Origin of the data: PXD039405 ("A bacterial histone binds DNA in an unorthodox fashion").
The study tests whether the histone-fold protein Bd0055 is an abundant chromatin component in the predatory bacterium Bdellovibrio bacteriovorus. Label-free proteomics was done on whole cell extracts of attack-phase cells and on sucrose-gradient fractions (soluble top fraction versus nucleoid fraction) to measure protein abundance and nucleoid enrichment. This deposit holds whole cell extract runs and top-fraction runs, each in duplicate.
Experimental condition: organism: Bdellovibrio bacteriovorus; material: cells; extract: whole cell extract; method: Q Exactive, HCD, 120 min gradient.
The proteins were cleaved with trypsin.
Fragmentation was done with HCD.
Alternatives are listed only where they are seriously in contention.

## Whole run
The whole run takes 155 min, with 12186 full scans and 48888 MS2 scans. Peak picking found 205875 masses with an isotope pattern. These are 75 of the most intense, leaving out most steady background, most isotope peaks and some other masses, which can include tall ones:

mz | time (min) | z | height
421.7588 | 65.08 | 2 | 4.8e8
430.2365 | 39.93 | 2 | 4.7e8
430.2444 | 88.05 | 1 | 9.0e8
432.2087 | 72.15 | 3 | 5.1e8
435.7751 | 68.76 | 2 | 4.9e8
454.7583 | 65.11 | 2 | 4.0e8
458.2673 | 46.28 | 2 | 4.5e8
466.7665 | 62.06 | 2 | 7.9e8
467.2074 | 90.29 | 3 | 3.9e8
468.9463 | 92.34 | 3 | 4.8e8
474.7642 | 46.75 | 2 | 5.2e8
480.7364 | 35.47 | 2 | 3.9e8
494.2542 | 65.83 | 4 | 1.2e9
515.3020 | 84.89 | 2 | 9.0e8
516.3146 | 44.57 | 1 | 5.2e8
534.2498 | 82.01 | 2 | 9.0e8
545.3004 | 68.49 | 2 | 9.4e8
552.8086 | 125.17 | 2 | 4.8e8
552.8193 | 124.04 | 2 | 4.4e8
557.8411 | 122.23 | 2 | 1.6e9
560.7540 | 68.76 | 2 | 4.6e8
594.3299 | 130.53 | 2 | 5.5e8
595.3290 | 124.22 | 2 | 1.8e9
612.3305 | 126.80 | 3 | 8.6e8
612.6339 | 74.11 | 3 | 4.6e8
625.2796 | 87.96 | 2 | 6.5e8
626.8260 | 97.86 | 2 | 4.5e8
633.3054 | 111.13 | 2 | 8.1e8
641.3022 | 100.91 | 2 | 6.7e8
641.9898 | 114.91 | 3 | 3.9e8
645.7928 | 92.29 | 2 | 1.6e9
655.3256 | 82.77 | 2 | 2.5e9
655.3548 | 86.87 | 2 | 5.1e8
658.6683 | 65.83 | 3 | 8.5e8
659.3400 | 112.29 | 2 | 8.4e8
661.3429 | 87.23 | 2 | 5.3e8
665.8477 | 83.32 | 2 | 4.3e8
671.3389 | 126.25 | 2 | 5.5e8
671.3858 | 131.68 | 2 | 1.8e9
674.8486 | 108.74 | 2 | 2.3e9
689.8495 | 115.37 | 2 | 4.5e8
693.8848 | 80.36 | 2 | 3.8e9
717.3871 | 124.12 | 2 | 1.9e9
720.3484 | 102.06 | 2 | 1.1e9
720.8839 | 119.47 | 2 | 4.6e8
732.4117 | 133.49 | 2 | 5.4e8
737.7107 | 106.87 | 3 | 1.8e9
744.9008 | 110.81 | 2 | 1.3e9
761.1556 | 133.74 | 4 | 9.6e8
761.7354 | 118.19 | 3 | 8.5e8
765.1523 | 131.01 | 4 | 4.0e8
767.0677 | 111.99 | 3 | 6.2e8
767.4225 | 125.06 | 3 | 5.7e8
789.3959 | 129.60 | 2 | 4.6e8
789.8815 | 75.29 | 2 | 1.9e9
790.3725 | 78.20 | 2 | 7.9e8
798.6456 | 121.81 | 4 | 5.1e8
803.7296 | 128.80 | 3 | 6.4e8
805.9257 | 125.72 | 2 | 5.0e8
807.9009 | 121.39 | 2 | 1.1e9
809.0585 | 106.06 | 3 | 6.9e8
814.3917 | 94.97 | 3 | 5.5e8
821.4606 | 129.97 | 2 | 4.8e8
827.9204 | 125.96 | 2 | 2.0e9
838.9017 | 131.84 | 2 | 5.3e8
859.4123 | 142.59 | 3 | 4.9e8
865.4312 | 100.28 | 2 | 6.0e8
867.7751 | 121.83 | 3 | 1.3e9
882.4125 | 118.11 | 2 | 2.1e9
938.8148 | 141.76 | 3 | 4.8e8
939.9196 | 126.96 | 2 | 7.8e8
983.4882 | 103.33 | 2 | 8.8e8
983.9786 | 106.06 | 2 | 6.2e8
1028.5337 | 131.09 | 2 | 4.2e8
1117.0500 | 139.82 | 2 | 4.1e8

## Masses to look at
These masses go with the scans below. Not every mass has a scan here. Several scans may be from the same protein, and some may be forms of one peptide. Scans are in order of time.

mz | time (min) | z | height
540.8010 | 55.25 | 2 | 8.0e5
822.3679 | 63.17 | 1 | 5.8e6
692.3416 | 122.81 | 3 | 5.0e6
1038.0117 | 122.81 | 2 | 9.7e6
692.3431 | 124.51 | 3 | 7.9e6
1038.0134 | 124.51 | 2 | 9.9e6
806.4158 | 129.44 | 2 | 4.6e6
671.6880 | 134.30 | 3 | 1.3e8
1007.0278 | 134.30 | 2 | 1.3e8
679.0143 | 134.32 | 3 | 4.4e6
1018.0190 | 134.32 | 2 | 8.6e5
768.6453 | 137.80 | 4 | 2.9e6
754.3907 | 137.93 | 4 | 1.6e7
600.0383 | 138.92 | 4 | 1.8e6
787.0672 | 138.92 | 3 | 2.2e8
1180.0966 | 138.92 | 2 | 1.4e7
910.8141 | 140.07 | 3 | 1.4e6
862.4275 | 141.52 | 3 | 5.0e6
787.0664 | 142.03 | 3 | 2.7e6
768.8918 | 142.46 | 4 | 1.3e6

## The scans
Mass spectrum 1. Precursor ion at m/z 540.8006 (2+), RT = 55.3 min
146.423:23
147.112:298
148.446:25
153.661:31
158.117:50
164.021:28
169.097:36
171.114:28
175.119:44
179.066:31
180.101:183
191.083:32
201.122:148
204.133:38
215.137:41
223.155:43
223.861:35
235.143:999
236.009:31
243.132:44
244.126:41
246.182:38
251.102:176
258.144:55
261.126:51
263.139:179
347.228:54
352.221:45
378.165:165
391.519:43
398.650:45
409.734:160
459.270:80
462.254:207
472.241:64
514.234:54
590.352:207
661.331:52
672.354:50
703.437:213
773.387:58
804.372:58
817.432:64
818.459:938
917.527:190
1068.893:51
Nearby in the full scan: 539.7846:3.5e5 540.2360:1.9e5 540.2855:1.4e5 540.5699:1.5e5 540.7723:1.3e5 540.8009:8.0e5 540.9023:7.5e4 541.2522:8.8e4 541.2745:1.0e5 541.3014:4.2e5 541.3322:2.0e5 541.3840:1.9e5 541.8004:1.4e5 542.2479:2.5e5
Possible sequences:
- YVDIKDTVK, 99%
Annotated peaks:
y1	147.112
internal-TV	201.122
a2	235.143
y2	246.182
b2	263.139
y3	347.228
y6++	352.221
b3	378.165
y7++	409.734
y8++	459.270
y4	462.254
internal-DIKD	472.241
y5	590.352
y6	703.437
y7	818.459
y8	917.527

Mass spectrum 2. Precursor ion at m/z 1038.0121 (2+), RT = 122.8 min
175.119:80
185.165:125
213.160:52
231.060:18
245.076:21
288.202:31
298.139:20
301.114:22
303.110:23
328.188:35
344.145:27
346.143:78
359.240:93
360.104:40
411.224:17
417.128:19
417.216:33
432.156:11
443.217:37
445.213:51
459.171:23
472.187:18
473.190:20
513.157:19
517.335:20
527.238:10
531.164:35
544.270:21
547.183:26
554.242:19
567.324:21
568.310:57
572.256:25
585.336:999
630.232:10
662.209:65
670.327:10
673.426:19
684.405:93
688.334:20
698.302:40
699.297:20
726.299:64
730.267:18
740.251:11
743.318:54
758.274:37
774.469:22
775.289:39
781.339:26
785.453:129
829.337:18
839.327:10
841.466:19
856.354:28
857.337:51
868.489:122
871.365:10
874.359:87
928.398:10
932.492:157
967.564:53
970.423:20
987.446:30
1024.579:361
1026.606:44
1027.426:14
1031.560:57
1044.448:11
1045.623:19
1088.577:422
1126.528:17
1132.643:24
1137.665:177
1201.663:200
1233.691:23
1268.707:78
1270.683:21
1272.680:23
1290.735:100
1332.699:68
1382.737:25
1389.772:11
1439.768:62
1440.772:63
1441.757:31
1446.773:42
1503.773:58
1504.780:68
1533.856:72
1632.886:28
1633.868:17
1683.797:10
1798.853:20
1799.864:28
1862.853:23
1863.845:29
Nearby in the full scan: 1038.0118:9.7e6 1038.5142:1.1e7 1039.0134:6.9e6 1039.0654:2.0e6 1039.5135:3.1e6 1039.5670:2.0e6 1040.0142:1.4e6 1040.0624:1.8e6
Possible sequences:
- VIDDEGNMLGVM[+15.9949]TVPEALR, 99%
Annotated peaks:
y1	175.119
a2	185.165
b2	213.160
internal-DD	231.060
internal-DE	245.076
y2	288.202
internal-PEA	298.139
internal-EGN	301.114
internal-GNM	303.110
b3	328.188
internal-IDD	344.145
y3	359.240
internal-DDE	360.104
internal-PEAL	411.224
internal-DDEG	417.128
internal-LGVM[+15.9949]	417.216
internal-EGNM	432.156
b4	443.217
internal-M[+15.9949]TVP	445.213
internal-IDDE	473.190
b5-H2O	554.242
y5-H2O	567.324
y5-NH3	568.310
b5	572.256
y5	585.336
y6	684.405
b7-NH3	726.299
b7	743.318
y7	785.453
b8-H2O	856.354
b8-NH3	857.337
y8-CH4SO	868.489
b8	874.359
y8	932.492
y9-CH4SO	967.564
b9-NH3	970.423
b9	987.446
y10-CH4SO	1024.579
b10-NH3	1027.426
y9	1031.560
y10	1088.577
y11-CH4SO	1137.665
y11	1201.663
y12-CH4SO	1268.707
y12	1332.699
y14-CH4SO	1439.768
y14-CH4SO iso1	1440.772
y14	1503.773
y14 iso1	1504.780
y17	1862.853
y17 iso1	1863.845

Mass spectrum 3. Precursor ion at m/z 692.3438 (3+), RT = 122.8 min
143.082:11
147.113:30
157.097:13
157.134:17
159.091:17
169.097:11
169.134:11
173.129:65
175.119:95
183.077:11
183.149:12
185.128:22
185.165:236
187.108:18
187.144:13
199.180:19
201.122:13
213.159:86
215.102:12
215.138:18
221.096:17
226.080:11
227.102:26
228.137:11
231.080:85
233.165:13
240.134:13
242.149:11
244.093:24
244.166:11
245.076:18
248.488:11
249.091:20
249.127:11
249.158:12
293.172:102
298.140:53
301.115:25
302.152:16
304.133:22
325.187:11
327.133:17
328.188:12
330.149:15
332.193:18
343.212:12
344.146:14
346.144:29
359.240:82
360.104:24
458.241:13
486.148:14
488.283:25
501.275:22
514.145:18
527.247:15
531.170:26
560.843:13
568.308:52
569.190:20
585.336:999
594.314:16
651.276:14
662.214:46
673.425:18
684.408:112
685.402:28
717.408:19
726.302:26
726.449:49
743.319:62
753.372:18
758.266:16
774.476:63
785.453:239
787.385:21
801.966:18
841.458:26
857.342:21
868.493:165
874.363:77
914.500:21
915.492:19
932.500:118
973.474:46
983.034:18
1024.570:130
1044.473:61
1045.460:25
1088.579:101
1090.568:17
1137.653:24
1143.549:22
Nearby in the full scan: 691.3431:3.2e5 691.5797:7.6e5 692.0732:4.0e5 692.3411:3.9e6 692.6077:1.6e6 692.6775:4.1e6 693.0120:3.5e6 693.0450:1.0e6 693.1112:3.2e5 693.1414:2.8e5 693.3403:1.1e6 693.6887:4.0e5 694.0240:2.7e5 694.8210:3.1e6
Same neutral mass as scan 2, at another charge and at about the same time. Shared peaks include scan 2's b7, b8, y1, y3, y5, y6, y7 and y10.
Possible sequences:
- VIDDEGNMLGVM[+15.9949]TVPEALR, 99%
Annotated peaks:
internal-GV	157.097
internal-AL-CO	157.134
internal-TV-CO	173.129
y1	175.119
internal-AL	185.128
a2	185.165
internal-TV	201.122
b2	213.159
internal-M[+15.9949]T-CO	221.096
internal-PE	227.102
internal-M[+15.9949]T-H2O	231.080
internal-DE	245.076
internal-M[+15.9949]T	249.091
y5++	293.172
internal-PEA	298.140
internal-EGN	301.115
internal-MLG	302.152
internal-GVM[+15.9949]	304.133
b3	328.188
internal-IDD	344.146
y3	359.240
internal-DDE	360.104
y4	488.283
y5-NH3	568.308
y5	585.336
y6	684.408
b7-NH3	726.302
b7	743.319
y7	785.453
b8-NH3	857.342
y8-CH4SO	868.493
b8	874.363
b10	1044.473
y10	1088.579

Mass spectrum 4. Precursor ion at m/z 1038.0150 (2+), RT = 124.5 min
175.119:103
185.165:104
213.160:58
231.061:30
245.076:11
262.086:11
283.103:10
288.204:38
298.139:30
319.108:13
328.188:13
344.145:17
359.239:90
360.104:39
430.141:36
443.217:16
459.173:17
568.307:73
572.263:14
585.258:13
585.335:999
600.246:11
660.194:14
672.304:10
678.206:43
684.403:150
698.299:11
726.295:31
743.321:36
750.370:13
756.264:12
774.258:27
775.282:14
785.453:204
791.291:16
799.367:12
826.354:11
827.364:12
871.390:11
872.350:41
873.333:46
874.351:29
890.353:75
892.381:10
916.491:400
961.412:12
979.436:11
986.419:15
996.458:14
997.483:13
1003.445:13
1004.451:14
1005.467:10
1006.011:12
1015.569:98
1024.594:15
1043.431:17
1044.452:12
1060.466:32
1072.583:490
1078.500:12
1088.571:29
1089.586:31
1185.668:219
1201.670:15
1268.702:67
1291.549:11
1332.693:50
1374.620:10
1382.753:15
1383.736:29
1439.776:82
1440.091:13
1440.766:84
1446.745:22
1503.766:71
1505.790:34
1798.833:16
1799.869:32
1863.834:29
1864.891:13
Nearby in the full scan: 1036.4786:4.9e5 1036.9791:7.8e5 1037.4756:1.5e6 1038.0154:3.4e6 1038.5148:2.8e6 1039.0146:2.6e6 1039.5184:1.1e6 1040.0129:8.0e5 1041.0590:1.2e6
The same precursor as scan 2, but 2 min later. A modification may sit on another residue here, which would move the fragments between the two sites. Recurring here: scan 2's y1, y2, y3, y5, y6, y7, y12 and y14.
Possible sequences:
- VIDDEGNM[+15.9949]LGVMTVPEALR, 99%
Annotated peaks:
y1	175.119
a2	185.165
b2	213.160
internal-DD	231.061
internal-DE	245.076
internal-NM[+15.9949]	262.086
y2	288.204
internal-PEA	298.139
internal-GNM[+15.9949]	319.108
b3	328.188
internal-IDD	344.145
y3	359.239
internal-DDE	360.104
b4	443.217
y5-NH3	568.307
b5	572.263
y5	585.335
y6	684.403
b7-NH3	726.295
b7	743.321
y7	785.453
b8-CH4SO	826.354
b8-H2O	872.350
b8-NH3	873.333
b8	890.353
y8	916.491
b9-NH3	986.419
b10-CH4SO	996.458
b9	1003.445
b9 iso1	1004.451
prec-CH4SO++	1006.011
y9	1015.569
b10-NH3	1043.431
b10	1060.466
y10	1072.583
y11	1185.668
y12-CH4SO	1268.702
y12	1332.693
y13-CH4SO	1382.753
y14-CH4SO	1439.776
y13	1446.745
y14	1503.766

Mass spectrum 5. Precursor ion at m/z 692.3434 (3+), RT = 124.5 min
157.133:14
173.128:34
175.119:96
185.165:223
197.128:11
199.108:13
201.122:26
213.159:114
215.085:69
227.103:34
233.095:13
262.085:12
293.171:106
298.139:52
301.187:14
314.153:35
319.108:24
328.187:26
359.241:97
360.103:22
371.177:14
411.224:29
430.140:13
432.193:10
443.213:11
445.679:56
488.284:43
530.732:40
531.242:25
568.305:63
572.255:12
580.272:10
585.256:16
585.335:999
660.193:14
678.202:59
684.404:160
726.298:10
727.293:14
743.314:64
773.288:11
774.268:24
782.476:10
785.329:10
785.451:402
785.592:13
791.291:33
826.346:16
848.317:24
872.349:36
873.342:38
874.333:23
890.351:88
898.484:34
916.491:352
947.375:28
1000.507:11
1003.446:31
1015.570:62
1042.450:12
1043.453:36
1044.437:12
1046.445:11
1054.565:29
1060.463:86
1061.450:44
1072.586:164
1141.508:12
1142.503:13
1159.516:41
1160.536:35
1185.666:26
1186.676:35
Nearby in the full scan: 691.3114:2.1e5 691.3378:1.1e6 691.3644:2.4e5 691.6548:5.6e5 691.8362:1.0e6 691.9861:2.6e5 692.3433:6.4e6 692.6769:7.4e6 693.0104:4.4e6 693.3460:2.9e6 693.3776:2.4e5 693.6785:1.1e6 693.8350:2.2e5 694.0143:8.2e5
Same precursor as scan 3, but 2 min later. A modification may sit on another residue here, which would move the fragments between the two sites. Shared peaks include scan 3's b7, y1, y3, y4, y5, y5++, y6 and y7.
Possible sequences:
- VIDDEGNM[+15.9949]LGVMTVPEALR, 99%
Annotated peaks:
internal-TV-CO	173.128
y1	175.119
a2	185.165
internal-VP	197.128
internal-PE-CO	199.108
internal-TV	201.122
b2	213.159
internal-MT-H2O	215.085
internal-PE	227.103
internal-MT	233.095
internal-NM[+15.9949]	262.085
y5++	293.171
internal-PEA	298.139
internal-GNM[+15.9949]	319.108
b3	328.187
y3	359.241
internal-DDE	360.103
internal-PEAL	411.224
internal-GNM[+15.9949]L	432.193
b4	443.213
y4	488.284
y5-NH3	568.305
b5	572.255
y5	585.335
y6	684.404
b7-NH3	726.298
b7	743.314
y7	785.451
b8-H2O	872.349
b8	890.351
y8-H2O	898.484
y8	916.491
b9	1003.446
y9	1015.570
b10-H2O	1042.450
y10-H2O	1054.565
b10	1060.463
y10	1072.586
b11-H2O	1141.508
b11-NH3	1142.503
b11	1159.516
y11	1185.666
y11 iso1	1186.676

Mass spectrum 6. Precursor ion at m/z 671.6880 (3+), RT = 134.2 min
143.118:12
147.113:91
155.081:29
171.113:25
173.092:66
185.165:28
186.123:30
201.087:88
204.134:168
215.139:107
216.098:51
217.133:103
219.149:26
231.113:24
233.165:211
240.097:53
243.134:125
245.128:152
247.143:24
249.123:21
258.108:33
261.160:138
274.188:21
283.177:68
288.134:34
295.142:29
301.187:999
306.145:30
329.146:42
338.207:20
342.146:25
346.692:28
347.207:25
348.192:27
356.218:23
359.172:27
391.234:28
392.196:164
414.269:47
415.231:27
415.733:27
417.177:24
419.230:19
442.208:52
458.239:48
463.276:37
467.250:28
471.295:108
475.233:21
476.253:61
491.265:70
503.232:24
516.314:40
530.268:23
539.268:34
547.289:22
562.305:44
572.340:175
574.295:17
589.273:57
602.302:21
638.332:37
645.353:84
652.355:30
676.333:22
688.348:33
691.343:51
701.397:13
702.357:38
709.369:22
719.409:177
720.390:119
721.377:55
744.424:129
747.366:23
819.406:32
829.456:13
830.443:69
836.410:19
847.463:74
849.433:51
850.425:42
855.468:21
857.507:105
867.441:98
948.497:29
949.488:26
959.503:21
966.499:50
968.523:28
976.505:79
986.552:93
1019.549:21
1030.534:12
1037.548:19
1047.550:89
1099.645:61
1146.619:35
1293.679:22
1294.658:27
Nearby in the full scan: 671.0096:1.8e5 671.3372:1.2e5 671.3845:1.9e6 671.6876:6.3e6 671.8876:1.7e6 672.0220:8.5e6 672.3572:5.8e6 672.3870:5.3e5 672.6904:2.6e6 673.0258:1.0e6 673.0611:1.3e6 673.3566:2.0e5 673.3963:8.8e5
Possible sequences:
- FLSQPFFVAEQFTGLPGK, 99%
Annotated peaks:
internal-VA-CO	143.118
y1	147.113
internal-PG	155.081
internal-VA	171.113
internal-AE-CO	173.092
y2-H2O	186.123
internal-AE	201.087
y2	204.134
internal-SQ	216.098
internal-PF-CO	217.133
internal-FV-CO	219.149
internal-FT-H2O	231.113
a2	233.165
internal-EQ-H2O	240.097
internal-PF	245.128
internal-FV	247.143
internal-FT	249.123
internal-EQ	258.108
b2	261.160
y3-H2O	283.177
internal-FTG-H2O	288.134
internal-FF	295.142
y3	301.187
internal-FTG	306.145
internal-AEQ	329.146
b3	348.192
internal-PFF	392.196
y4	414.269
y8-H2O++	415.231
y8-H2O++ iso1	415.733
internal-FTGL	419.230
b4-H2O	458.239
y5	471.295
b4	476.253
internal-PFFV	491.265
internal-PFFVA	562.305
y6	572.340
y12-H2O++	638.332
internal-PFFVAE	691.343
y7-H2O	701.397
b6-H2O	702.357
y7	719.409
y8-H2O	829.456
y8-NH3	830.443
y8	847.463
b7-H2O	849.433
b7-NH3	850.425
b7	867.441
b8-H2O	948.497
b8-NH3	949.488
b8	966.499
y9	976.505
b9-H2O	1019.549
y10-NH3	1030.534
b9	1037.548
y10	1047.550
y11	1146.619
y12	1293.679
b11	1294.658

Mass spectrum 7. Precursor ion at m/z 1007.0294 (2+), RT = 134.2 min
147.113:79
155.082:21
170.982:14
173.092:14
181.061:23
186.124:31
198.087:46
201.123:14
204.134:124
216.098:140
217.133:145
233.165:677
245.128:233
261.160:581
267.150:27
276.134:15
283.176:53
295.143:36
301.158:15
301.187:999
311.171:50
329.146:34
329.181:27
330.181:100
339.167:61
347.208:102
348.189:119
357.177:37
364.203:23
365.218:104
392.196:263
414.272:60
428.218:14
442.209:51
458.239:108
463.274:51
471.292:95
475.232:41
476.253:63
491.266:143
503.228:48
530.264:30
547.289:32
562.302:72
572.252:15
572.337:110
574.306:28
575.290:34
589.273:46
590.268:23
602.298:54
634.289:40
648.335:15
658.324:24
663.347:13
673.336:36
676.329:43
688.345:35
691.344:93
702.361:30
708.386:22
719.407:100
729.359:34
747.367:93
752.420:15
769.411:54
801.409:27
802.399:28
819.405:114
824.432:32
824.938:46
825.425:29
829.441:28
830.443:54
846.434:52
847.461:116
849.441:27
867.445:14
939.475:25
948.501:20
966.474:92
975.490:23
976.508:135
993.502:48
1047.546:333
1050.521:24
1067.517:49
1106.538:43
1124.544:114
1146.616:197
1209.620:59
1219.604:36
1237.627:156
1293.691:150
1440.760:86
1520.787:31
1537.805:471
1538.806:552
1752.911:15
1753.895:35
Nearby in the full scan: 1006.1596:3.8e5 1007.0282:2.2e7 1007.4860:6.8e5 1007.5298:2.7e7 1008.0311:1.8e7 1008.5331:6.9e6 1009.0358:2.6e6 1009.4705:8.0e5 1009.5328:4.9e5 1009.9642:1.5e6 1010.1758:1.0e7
The same neutral mass as scan 6, at another charge and at about the same time. Recurring here: that scan's y5, y6, y7, y8, y9, y10, y11 and y12.
Possible sequences:
- FLSQPFFVAEQFTGLPGK, 99%
Annotated peaks:
y1	147.113
internal-PG	155.082
y2-H2O	186.124
internal-SQ-H2O	198.087
internal-LS	201.123
y2	204.134
internal-SQ	216.098
internal-PF-CO	217.133
a2	233.165
internal-PF	245.128
b2	261.160
internal-FF-CO	267.150
internal-QF	276.134
y3-H2O	283.176
internal-FF	295.143
y3	301.187
internal-LSQ-H2O	311.171
internal-AEQ	329.146
internal-LSQ	329.181
b3-H2O	330.181
b3	348.189
internal-PFF	392.196
y4	414.272
b4-H2O	458.239
y5	471.292
b4	476.253
internal-PFFV	491.266
internal-PFFVA	562.302
y6	572.337
internal-PFFVAE	691.344
b6-H2O	702.361
y7	719.407
y14++	769.411
y15-H2O++	824.432
y15-H2O++ iso1	824.938
y8-NH3	830.443
y8	847.461
b7-H2O	849.441
b7	867.445
b8-H2O	948.501
y9	976.508
y10	1047.546
y11	1146.616
y12	1293.691
y13	1440.760
y14-NH3	1520.787
y14	1537.805
y14 iso1	1538.806
y16	1752.911

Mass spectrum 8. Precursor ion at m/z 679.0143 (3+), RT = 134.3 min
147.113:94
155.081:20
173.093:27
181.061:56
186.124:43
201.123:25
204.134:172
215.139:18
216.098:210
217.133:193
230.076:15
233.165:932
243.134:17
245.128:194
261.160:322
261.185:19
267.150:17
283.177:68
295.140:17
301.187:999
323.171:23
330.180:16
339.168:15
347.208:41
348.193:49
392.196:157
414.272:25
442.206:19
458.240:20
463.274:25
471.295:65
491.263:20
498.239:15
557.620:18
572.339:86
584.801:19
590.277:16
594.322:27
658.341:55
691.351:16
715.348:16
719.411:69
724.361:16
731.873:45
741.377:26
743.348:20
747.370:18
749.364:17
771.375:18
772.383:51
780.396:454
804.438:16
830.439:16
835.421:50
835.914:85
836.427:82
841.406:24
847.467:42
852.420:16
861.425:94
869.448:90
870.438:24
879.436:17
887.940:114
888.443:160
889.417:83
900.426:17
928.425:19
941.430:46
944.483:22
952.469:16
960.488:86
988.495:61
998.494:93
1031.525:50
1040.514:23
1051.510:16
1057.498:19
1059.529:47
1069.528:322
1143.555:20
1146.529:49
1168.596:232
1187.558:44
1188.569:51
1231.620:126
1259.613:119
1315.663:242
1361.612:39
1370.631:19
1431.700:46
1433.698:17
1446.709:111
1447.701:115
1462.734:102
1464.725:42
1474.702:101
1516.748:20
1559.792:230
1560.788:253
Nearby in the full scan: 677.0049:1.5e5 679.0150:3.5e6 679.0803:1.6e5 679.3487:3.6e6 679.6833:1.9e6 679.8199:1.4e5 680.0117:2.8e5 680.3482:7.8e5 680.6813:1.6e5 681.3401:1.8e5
Compared with scan 7, the neutral mass is about 21.98 Da heavier. The peaks in common include scan 7's y1, y2, y3, y4, y5, y6, y7 and y8. Shifted by that mass: scan 7's y9 to 998.494, y10 to 1069.528, y11 to 1168.596, y12 to 1315.663, y13 to 1462.734.
Possible sequences:
- FLSQPFFVAEQFTGLPGK, carrying a sodium ion in place of a proton (+21.982 Da) at an undetermined site, 90%
Annotated peaks:
y1	147.113
internal-PG	155.081
y2-H2O	186.124
internal-LS	201.123
y2	204.134
internal-SQ	216.098
internal-PF-CO	217.133
a2	233.165
internal-PF	245.128
b2	261.160
y3-H2O	283.177
y3	301.187
b3-H2O	330.180
b3	348.193
internal-PFF	392.196
y4	414.272
b4-H2O	458.240
y5	471.295
internal-PFFV	491.263
y6	572.339
y11++	584.801
y12++	658.341
y7	719.411
y13++	731.873
y14++	780.396
y8-NH3	830.439
y15-H2O++	835.421
y15-NH3++	835.914
y8	847.467
y16-NH3++	879.436
y16++	887.940
y16++ iso1	888.443
y17++	944.483
y9	998.494
y10-H2O	1051.510
y10	1069.528
y11	1168.596
b10	1188.569
y12	1315.663
y13	1462.734
y14	1559.792
y14 iso1	1560.788

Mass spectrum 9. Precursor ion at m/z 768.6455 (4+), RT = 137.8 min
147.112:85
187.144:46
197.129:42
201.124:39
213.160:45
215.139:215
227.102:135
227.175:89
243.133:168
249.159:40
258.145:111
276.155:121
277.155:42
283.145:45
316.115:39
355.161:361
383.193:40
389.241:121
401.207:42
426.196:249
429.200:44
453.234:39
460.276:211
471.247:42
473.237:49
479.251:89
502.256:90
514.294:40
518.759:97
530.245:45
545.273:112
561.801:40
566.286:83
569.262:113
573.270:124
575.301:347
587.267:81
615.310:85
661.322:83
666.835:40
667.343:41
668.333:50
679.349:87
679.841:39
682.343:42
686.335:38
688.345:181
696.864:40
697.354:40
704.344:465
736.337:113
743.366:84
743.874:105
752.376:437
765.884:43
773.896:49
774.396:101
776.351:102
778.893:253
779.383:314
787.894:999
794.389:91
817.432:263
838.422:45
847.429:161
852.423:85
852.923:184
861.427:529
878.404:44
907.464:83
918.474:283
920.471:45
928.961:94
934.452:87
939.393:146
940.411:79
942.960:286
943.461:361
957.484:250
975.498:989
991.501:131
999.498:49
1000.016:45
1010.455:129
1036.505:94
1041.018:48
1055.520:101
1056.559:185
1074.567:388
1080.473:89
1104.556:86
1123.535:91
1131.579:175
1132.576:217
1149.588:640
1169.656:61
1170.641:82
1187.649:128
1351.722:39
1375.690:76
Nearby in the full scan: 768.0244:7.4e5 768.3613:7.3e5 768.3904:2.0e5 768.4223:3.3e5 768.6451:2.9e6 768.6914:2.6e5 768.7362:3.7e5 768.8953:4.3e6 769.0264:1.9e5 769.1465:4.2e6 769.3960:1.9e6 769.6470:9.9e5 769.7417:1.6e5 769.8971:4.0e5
Possible sequences:
- EILDGK[+57.0215]HDALPEQAFYLVGTIEDAIEK, 60%
- EILDGKH[+57.0215]DALPEQAFYLVGTIEDAIEK, 10%
Annotated peaks, taking the likeliest candidate:
y1	147.112
internal-LV	213.160
a2	215.139
internal-PE	227.102
internal-IL	227.175
b2	243.133
internal-YL-CO	249.159
y2-H2O	258.145
y2	276.155
internal-YL	277.155
internal-EDA	316.115
internal-PEQ	355.161
y3	389.241
internal-PEQA	426.196
internal-IEDA	429.200
b4-H2O	453.234
y4	460.276
b4	471.247
y9-H2O++	479.251
b9++	518.759
b10-H2O++	566.286
internal-PEQAF	573.270
y5	575.301
b11-NH3++	615.310
y12-NH3++	667.343
y24++++	679.841
y6-H2O	686.335
b12++	688.345
y6	704.344
b13-H2O++	743.366
b13-H2O++ iso1	743.874
b13++	752.376
b14-H2O++	778.893
b14-NH3++	779.383
b14++	787.894
y7	817.432
b15-H2O++	852.423
b15-NH3++	852.923
b15++	861.427
y8	918.474
b16-NH3++	934.452
b16++	942.960
b16++ iso1	943.461
y9-H2O	957.484
y9	975.498
b17++	999.498
b9	1036.505
y10-H2O	1056.559
y10	1074.567
b10-H2O	1131.579
b10-H2O iso1	1132.576
b10	1149.588
y11	1187.649
b12	1375.690

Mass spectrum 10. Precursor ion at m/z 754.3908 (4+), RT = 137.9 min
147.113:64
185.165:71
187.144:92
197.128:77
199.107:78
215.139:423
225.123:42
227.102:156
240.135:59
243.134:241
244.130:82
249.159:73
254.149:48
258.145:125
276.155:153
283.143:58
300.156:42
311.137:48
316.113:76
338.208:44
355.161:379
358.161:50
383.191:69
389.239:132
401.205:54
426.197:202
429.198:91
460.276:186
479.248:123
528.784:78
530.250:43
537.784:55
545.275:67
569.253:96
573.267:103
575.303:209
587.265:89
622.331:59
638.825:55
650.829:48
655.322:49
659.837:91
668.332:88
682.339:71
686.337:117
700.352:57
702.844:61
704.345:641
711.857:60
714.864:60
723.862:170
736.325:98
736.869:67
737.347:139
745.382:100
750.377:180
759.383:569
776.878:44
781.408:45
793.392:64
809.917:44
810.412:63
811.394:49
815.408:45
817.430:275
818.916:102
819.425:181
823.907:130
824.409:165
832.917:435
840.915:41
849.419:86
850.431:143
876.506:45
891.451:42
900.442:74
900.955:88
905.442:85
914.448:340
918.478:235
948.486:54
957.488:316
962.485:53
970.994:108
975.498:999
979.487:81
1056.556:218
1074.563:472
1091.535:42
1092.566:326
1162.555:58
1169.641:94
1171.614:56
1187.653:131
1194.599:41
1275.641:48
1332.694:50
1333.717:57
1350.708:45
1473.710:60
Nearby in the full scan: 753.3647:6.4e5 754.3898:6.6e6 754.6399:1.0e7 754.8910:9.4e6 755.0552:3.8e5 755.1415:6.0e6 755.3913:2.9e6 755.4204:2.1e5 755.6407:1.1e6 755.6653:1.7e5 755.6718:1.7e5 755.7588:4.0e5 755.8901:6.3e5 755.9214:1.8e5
Possible sequences:
- EILDGKHDALPEQAFYLVGTIEDAIEK, 99%
Annotated peaks:
y1	147.113
internal-PE-CO	199.107
a2	215.139
b2-H2O	225.123
internal-PE	227.102
b2	243.134
y2-H2O	258.145
y2	276.155
internal-FY-CO	283.143
internal-DAL	300.156
internal-FY	311.137
internal-EDA	316.113
b3-H2O	338.208
internal-PEQ	355.161
internal-IED	358.161
y3	389.239
internal-GTIE	401.205
internal-PEQA	426.197
internal-IEDA	429.198
y4	460.276
y9-H2O++	479.248
y10-H2O++	528.784
y10++	537.784
internal-PEQAF	573.267
y5	575.303
b12-H2O++	650.829
b12++	659.837
y6-H2O	686.337
y6	704.345
b13-H2O++	714.864
b13++	723.862
internal-PEQAFY	736.325
b14-H2O++	750.377
b14++	759.383
y7	817.430
b15-H2O++	823.907
b15-NH3++	824.409
b15++	832.917
b16-H2O++	905.442
b16++	914.448
y8	918.478
y9-H2O	957.488
b17++	970.994
y9	975.498
b9	979.487
y10-H2O	1056.556
y10	1074.563
b10	1092.566
y11-H2O	1169.641
b11-H2O	1171.614
y11	1187.653
y12-H2O	1332.694
y12	1350.708

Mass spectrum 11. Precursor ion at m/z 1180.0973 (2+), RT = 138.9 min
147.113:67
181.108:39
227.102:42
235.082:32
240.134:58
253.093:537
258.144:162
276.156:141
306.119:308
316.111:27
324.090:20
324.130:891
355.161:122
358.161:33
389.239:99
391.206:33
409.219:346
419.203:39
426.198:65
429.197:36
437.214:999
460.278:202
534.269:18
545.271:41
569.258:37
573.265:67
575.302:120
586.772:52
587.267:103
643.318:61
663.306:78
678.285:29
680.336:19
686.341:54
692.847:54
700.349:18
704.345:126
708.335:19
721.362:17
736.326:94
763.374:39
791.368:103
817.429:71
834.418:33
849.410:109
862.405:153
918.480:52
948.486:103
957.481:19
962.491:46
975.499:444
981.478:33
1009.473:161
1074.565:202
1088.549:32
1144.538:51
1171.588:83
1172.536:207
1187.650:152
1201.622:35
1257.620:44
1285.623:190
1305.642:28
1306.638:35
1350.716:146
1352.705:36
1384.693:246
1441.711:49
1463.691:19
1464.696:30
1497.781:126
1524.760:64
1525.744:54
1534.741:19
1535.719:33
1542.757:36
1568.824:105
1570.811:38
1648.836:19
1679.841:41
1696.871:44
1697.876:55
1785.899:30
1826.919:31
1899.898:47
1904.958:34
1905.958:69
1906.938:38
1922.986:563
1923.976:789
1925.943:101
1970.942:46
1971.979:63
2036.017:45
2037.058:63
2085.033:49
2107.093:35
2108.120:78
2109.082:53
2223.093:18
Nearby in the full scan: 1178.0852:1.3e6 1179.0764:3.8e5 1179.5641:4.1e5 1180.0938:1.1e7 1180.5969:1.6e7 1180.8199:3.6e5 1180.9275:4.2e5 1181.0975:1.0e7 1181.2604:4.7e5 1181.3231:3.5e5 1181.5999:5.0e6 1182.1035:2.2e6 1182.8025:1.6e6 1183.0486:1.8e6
Relative to scan 10, this peptide measures about 655.35 Da lighter. The peaks in common include scan 10's y5, y6, y7, y8, y9, y10, y11 and y12. Moved by the same mass, divided by the ion's charge: scan 10's b9 to 324.130 (b3 here), b10 to 437.214 (b4 here), b16++ to 586.772 (b10++ here), b17++ to 643.318 (b11++ here).
Possible sequences:
- HDALPEQAFYLVGTIEDAIEK, 99%
Annotated peaks:
y1	147.113
internal-PE	227.102
b2-H2O	235.082
b2	253.093
y2-H2O	258.144
y2	276.156
b3-H2O	306.119
internal-EDA	316.111
b3	324.130
internal-PEQ	355.161
internal-IED	358.161
y3	389.239
a4	409.219
b4-H2O	419.203
internal-PEQA	426.198
internal-IEDA	429.197
b4	437.214
y4	460.278
b5	534.269
internal-PEQAF	573.265
y5	575.302
b10++	586.772
b11++	643.318
b6	663.306
y6-H2O	686.341
b12++	692.847
y6	704.345
b13++	721.362
internal-PEQAFY	736.326
b14-NH3++	763.374
b7	791.368
y7	817.429
b8	862.405
y8	918.480
y9-H2O	957.481
y9	975.499
a9	981.478
b9	1009.473
y10	1074.565
a10	1144.538
prec-NH3++	1171.588
b10	1172.536
y11	1187.650
a11	1257.620
b11	1285.623
y12	1350.716
b12	1384.693
b13	1441.711
y13	1497.781
b14-H2O	1524.760
b14-NH3	1525.744
b14	1542.757
y14	1568.824
y15-NH3	1679.841
y15	1696.871
y15 iso1	1697.876
b17	1899.898
y17-H2O	1904.958
y17-NH3	1905.958
y17	1922.986
y17 iso1	1923.976
b18	1970.942
y19	2107.093

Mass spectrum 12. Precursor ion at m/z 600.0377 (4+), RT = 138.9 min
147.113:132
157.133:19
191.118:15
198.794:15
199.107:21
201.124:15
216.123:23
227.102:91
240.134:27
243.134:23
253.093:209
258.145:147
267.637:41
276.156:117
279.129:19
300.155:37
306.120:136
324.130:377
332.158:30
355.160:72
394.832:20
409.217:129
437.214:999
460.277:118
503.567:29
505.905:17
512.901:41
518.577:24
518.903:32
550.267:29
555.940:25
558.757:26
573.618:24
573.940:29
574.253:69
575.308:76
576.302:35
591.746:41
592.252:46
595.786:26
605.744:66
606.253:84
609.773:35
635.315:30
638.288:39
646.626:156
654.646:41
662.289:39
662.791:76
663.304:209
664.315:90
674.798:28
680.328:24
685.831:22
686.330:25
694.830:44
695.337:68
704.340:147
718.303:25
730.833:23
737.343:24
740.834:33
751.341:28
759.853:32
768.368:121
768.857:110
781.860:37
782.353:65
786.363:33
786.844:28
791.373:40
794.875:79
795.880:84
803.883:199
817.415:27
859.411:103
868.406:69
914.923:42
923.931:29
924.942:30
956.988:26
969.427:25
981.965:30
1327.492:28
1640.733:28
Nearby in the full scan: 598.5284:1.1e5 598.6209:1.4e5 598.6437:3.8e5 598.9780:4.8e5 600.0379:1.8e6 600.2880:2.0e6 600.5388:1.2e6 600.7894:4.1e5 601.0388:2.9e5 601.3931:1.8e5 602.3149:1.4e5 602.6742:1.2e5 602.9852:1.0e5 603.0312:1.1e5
Possible sequences: no peptide assigned

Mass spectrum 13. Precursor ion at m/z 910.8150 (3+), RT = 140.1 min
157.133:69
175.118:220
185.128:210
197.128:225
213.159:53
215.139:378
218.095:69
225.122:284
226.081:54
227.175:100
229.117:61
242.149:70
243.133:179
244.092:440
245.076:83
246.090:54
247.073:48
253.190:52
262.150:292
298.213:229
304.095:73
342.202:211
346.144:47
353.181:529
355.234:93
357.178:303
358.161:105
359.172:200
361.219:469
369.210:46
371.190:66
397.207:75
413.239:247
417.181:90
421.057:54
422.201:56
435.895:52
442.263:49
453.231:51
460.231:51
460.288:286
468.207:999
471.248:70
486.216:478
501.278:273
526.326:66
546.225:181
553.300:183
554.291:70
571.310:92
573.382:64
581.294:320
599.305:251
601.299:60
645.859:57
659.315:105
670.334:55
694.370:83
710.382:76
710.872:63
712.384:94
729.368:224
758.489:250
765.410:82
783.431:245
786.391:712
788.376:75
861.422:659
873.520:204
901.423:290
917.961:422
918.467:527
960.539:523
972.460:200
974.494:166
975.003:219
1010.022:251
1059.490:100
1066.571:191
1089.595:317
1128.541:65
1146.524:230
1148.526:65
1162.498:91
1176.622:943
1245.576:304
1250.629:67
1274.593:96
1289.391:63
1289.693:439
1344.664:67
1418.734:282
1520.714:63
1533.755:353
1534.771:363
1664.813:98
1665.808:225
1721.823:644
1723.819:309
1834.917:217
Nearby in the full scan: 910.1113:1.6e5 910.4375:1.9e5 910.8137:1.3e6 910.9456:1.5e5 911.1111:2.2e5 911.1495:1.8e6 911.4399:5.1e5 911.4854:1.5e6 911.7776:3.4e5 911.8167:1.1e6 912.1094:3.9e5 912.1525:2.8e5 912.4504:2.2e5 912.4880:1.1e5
Possible sequences:
- ELQDIIAILGMDELSESDK[+57.0215]LVVSR, 90%
Annotated peaks:
internal-IA-CO	157.133
y1	175.118
internal-IA	185.128
internal-LV	213.159
a2	215.139
b2-H2O	225.122
internal-II	227.175
internal-DI	229.117
internal-LQ	242.149
b2	243.133
internal-QD	244.092
internal-DE	245.076
internal-MD	247.073
y2	262.150
internal-IIA	298.213
internal-GMD	304.095
internal-DII	342.202
b3-H2O	353.181
internal-AILG	355.234
internal-LQD	357.178
internal-DEL	358.161
y3	361.219
b3	371.190
internal-DIIA	413.239
internal-LGMD	417.181
y4	460.288
b4-H2O	468.207
b4	486.216
a5	571.310
y5	573.382
b5-H2O	581.294
b5	599.305
b6-H2O	694.370
b6	712.384
y6	758.489
b7-H2O	765.410
b7	783.431
y15++	861.422
y7	873.520
y16++	917.961
y16++ iso1	918.467
y8	960.539
y17++	974.494
y17++ iso1	975.003
y18++	1010.022
y19++	1066.571
y9	1089.595
y10	1176.622
y11	1289.693
y12	1418.734
y13	1533.755
y13 iso1	1534.771
y14	1664.813
y15	1721.823
y16	1834.917

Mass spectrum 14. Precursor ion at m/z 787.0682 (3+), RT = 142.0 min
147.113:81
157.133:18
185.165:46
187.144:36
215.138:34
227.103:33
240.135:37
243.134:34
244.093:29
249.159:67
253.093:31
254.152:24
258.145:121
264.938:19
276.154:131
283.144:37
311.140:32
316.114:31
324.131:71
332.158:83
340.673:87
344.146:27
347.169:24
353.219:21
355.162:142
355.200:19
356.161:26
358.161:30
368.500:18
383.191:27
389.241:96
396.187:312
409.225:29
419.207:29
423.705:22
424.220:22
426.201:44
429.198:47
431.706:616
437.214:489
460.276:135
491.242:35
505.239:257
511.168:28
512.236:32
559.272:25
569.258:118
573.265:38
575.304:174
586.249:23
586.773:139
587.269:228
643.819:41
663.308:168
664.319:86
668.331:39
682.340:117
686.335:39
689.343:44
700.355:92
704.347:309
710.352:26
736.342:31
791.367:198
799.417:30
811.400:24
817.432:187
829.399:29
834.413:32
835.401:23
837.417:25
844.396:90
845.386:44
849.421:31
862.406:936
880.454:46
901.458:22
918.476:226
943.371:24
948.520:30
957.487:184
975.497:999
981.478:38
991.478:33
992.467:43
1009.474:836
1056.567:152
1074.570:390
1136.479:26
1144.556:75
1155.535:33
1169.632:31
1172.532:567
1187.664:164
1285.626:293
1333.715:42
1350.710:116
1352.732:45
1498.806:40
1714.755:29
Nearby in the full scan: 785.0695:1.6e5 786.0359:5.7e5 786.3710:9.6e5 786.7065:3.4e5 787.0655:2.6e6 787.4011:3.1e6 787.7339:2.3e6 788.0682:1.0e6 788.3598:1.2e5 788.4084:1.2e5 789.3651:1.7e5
Same neutral mass as scan 11, in a different charge state, but 3 min later. Shared peaks include that scan's y5, y6, y7, y8, y9, y10, y11 and y12.
Possible sequences:
- HDALPEQAFYLVGTIEDAIEK, 99%
Annotated peaks:
y1	147.113
internal-TI-CO	187.144
internal-TI	215.138
internal-PE	227.103
internal-IE	243.134
b2	253.093
y2-H2O	258.145
y2	276.154
internal-FY-CO	283.144
internal-FY	311.140
internal-EDA	316.114
b3	324.131
b6++	332.158
internal-QAF	347.169
internal-PEQ	355.162
internal-IED	358.161
y3	389.241
b7++	396.187
b4-H2O	419.207
internal-FYL	424.220
internal-PEQA	426.201
internal-IEDA	429.198
b8++	431.706
b4	437.214
y4	460.276
b9++	505.239
internal-PEQAF	573.265
y5	575.304
b10++	586.773
b6	663.308
y6-H2O	686.335
y6	704.347
b7	791.367
y7-H2O	799.417
y7	817.432
a8	834.413
b8-H2O	844.396
b8-NH3	845.386
b8	862.406
y8-NH3	901.458
y8	918.476
y9-H2O	957.487
y9	975.497
a9	981.478
b9	1009.474
y10-H2O	1056.567
y10	1074.570
y11-H2O	1169.632
b10	1172.532
y11	1187.664
b11	1285.626
y12	1350.710

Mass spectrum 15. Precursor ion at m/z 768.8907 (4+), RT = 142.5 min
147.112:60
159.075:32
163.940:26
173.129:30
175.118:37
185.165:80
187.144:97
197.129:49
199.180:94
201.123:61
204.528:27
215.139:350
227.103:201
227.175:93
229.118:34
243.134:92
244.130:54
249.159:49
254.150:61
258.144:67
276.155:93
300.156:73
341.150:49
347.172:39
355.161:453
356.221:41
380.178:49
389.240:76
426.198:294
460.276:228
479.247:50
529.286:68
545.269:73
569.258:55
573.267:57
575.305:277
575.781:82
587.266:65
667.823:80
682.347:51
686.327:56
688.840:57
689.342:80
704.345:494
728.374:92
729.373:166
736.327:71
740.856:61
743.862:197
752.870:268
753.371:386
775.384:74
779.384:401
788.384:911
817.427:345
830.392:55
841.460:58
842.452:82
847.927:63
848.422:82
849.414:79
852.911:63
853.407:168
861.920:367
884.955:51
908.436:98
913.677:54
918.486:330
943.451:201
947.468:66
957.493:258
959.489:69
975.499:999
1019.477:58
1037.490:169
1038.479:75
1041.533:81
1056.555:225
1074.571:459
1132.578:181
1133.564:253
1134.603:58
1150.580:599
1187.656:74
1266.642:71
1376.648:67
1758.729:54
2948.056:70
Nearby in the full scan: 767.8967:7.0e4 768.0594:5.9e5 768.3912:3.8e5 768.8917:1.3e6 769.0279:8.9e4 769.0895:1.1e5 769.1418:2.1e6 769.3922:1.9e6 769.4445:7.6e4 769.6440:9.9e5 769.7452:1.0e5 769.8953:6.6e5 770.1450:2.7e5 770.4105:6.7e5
Relative to scan 10, this peptide measures about 58.00 Da heavier. Recurring here: that scan's y4, y5, y6, y7, y8, y9, y10 and y11. Moved by the same mass, divided by the ion's charge: that scan's b9 to 1037.490, b10 to 1150.580, b12++ to 688.840, b13++ to 752.870, b14++ to 788.384.
Possible sequences:
- EILDGK[+58.0055]HDALPEQAFYLVGTIEDAIEK, 65%
Annotated peaks:
y1	147.112
internal-GT	159.075
internal-IL-CO	199.180
internal-LD-CO	201.123
a2	215.139
internal-PE	227.103
internal-IL	227.175
internal-LD	229.118
b2	243.134
internal-GK[+58.0055]	244.130
y2-H2O	258.144
y2	276.155
internal-DAL	300.156
internal-QAF	347.172
internal-PEQ	355.161
b3	356.221
y3	389.240
internal-PEQA	426.198
y4	460.276
y9-H2O++	479.247
internal-PEQAF	573.267
y5	575.305
b10++	575.781
y6-H2O	686.327
b12++	688.840
b12++ iso1	689.342
y6	704.345
internal-PEQAFY	736.327
b13-H2O++	743.862
b13++	752.870
b13++ iso1	753.371
b14-H2O++	779.384
b14++	788.384
y7	817.427
b15-H2O++	852.911
b15-NH3++	853.407
b15++	861.920
y8	918.486
b16++	943.451
y9-H2O	957.493
y9	975.499
b9-H2O	1019.477
b9	1037.490
y10-H2O	1056.555
y10	1074.571
b10-H2O	1132.578
b10-NH3	1133.564
b10	1150.580
y11	1187.656
b12	1376.648

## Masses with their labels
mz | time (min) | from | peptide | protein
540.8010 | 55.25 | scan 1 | YVDIKDTVK | atpD
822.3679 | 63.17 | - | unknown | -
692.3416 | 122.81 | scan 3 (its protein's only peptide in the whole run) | VIDDEGNMLGVM[+15.9949]TVPEALR | infC (rests on one peptide)
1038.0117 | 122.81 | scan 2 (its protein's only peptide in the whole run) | VIDDEGNMLGVM[+15.9949]TVPEALR | infC (rests on one peptide)
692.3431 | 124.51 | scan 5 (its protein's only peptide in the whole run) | VIDDEGNM[+15.9949]LGVMTVPEALR | infC (rests on one peptide)
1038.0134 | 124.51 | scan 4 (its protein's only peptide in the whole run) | VIDDEGNM[+15.9949]LGVMTVPEALR | infC (rests on one peptide)
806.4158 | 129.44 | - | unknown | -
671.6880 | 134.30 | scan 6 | FLSQPFFVAEQFTGLPGK | atpD
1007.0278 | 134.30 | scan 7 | FLSQPFFVAEQFTGLPGK | atpD
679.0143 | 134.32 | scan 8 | FLSQPFFVAEQFTGLPGK with a sodium ion in place of a proton (+21.982 Da); the site is not settled | atpD
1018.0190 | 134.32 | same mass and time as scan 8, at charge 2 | FLSQPFFVAEQFTGLPGK with a sodium ion in place of a proton (+21.982 Da) (unlocalised) | atpD
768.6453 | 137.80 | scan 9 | EILDGK[+57.0215]HDALPEQAFYLVGTIEDAIEK (uncertain) | atpD, if the peptide is right
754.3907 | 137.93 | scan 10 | EILDGKHDALPEQAFYLVGTIEDAIEK | atpD
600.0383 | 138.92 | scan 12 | unknown | -
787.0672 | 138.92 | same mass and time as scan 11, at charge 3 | HDALPEQAFYLVGTIEDAIEK | atpD
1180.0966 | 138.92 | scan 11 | HDALPEQAFYLVGTIEDAIEK | atpD
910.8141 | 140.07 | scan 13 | ELQDIIAILGMDELSESDK[+57.0215]LVVSR | atpD
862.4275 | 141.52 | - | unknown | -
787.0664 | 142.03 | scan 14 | HDALPEQAFYLVGTIEDAIEK | atpD
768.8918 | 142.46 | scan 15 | EILDGK[+58.0055]HDALPEQAFYLVGTIEDAIEK (uncertain) | atpD, if the peptide is right

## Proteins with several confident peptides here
- Scans 1, 6, 7, 8, 10, 11, 13 and 14: 5 peptides of ATP synthase subunit beta (atpD, Q6MGM7). These scans cover residues 376-399, 406-432 and 436-462 of its 468 residues. Scans 9 and 15 may belong here too.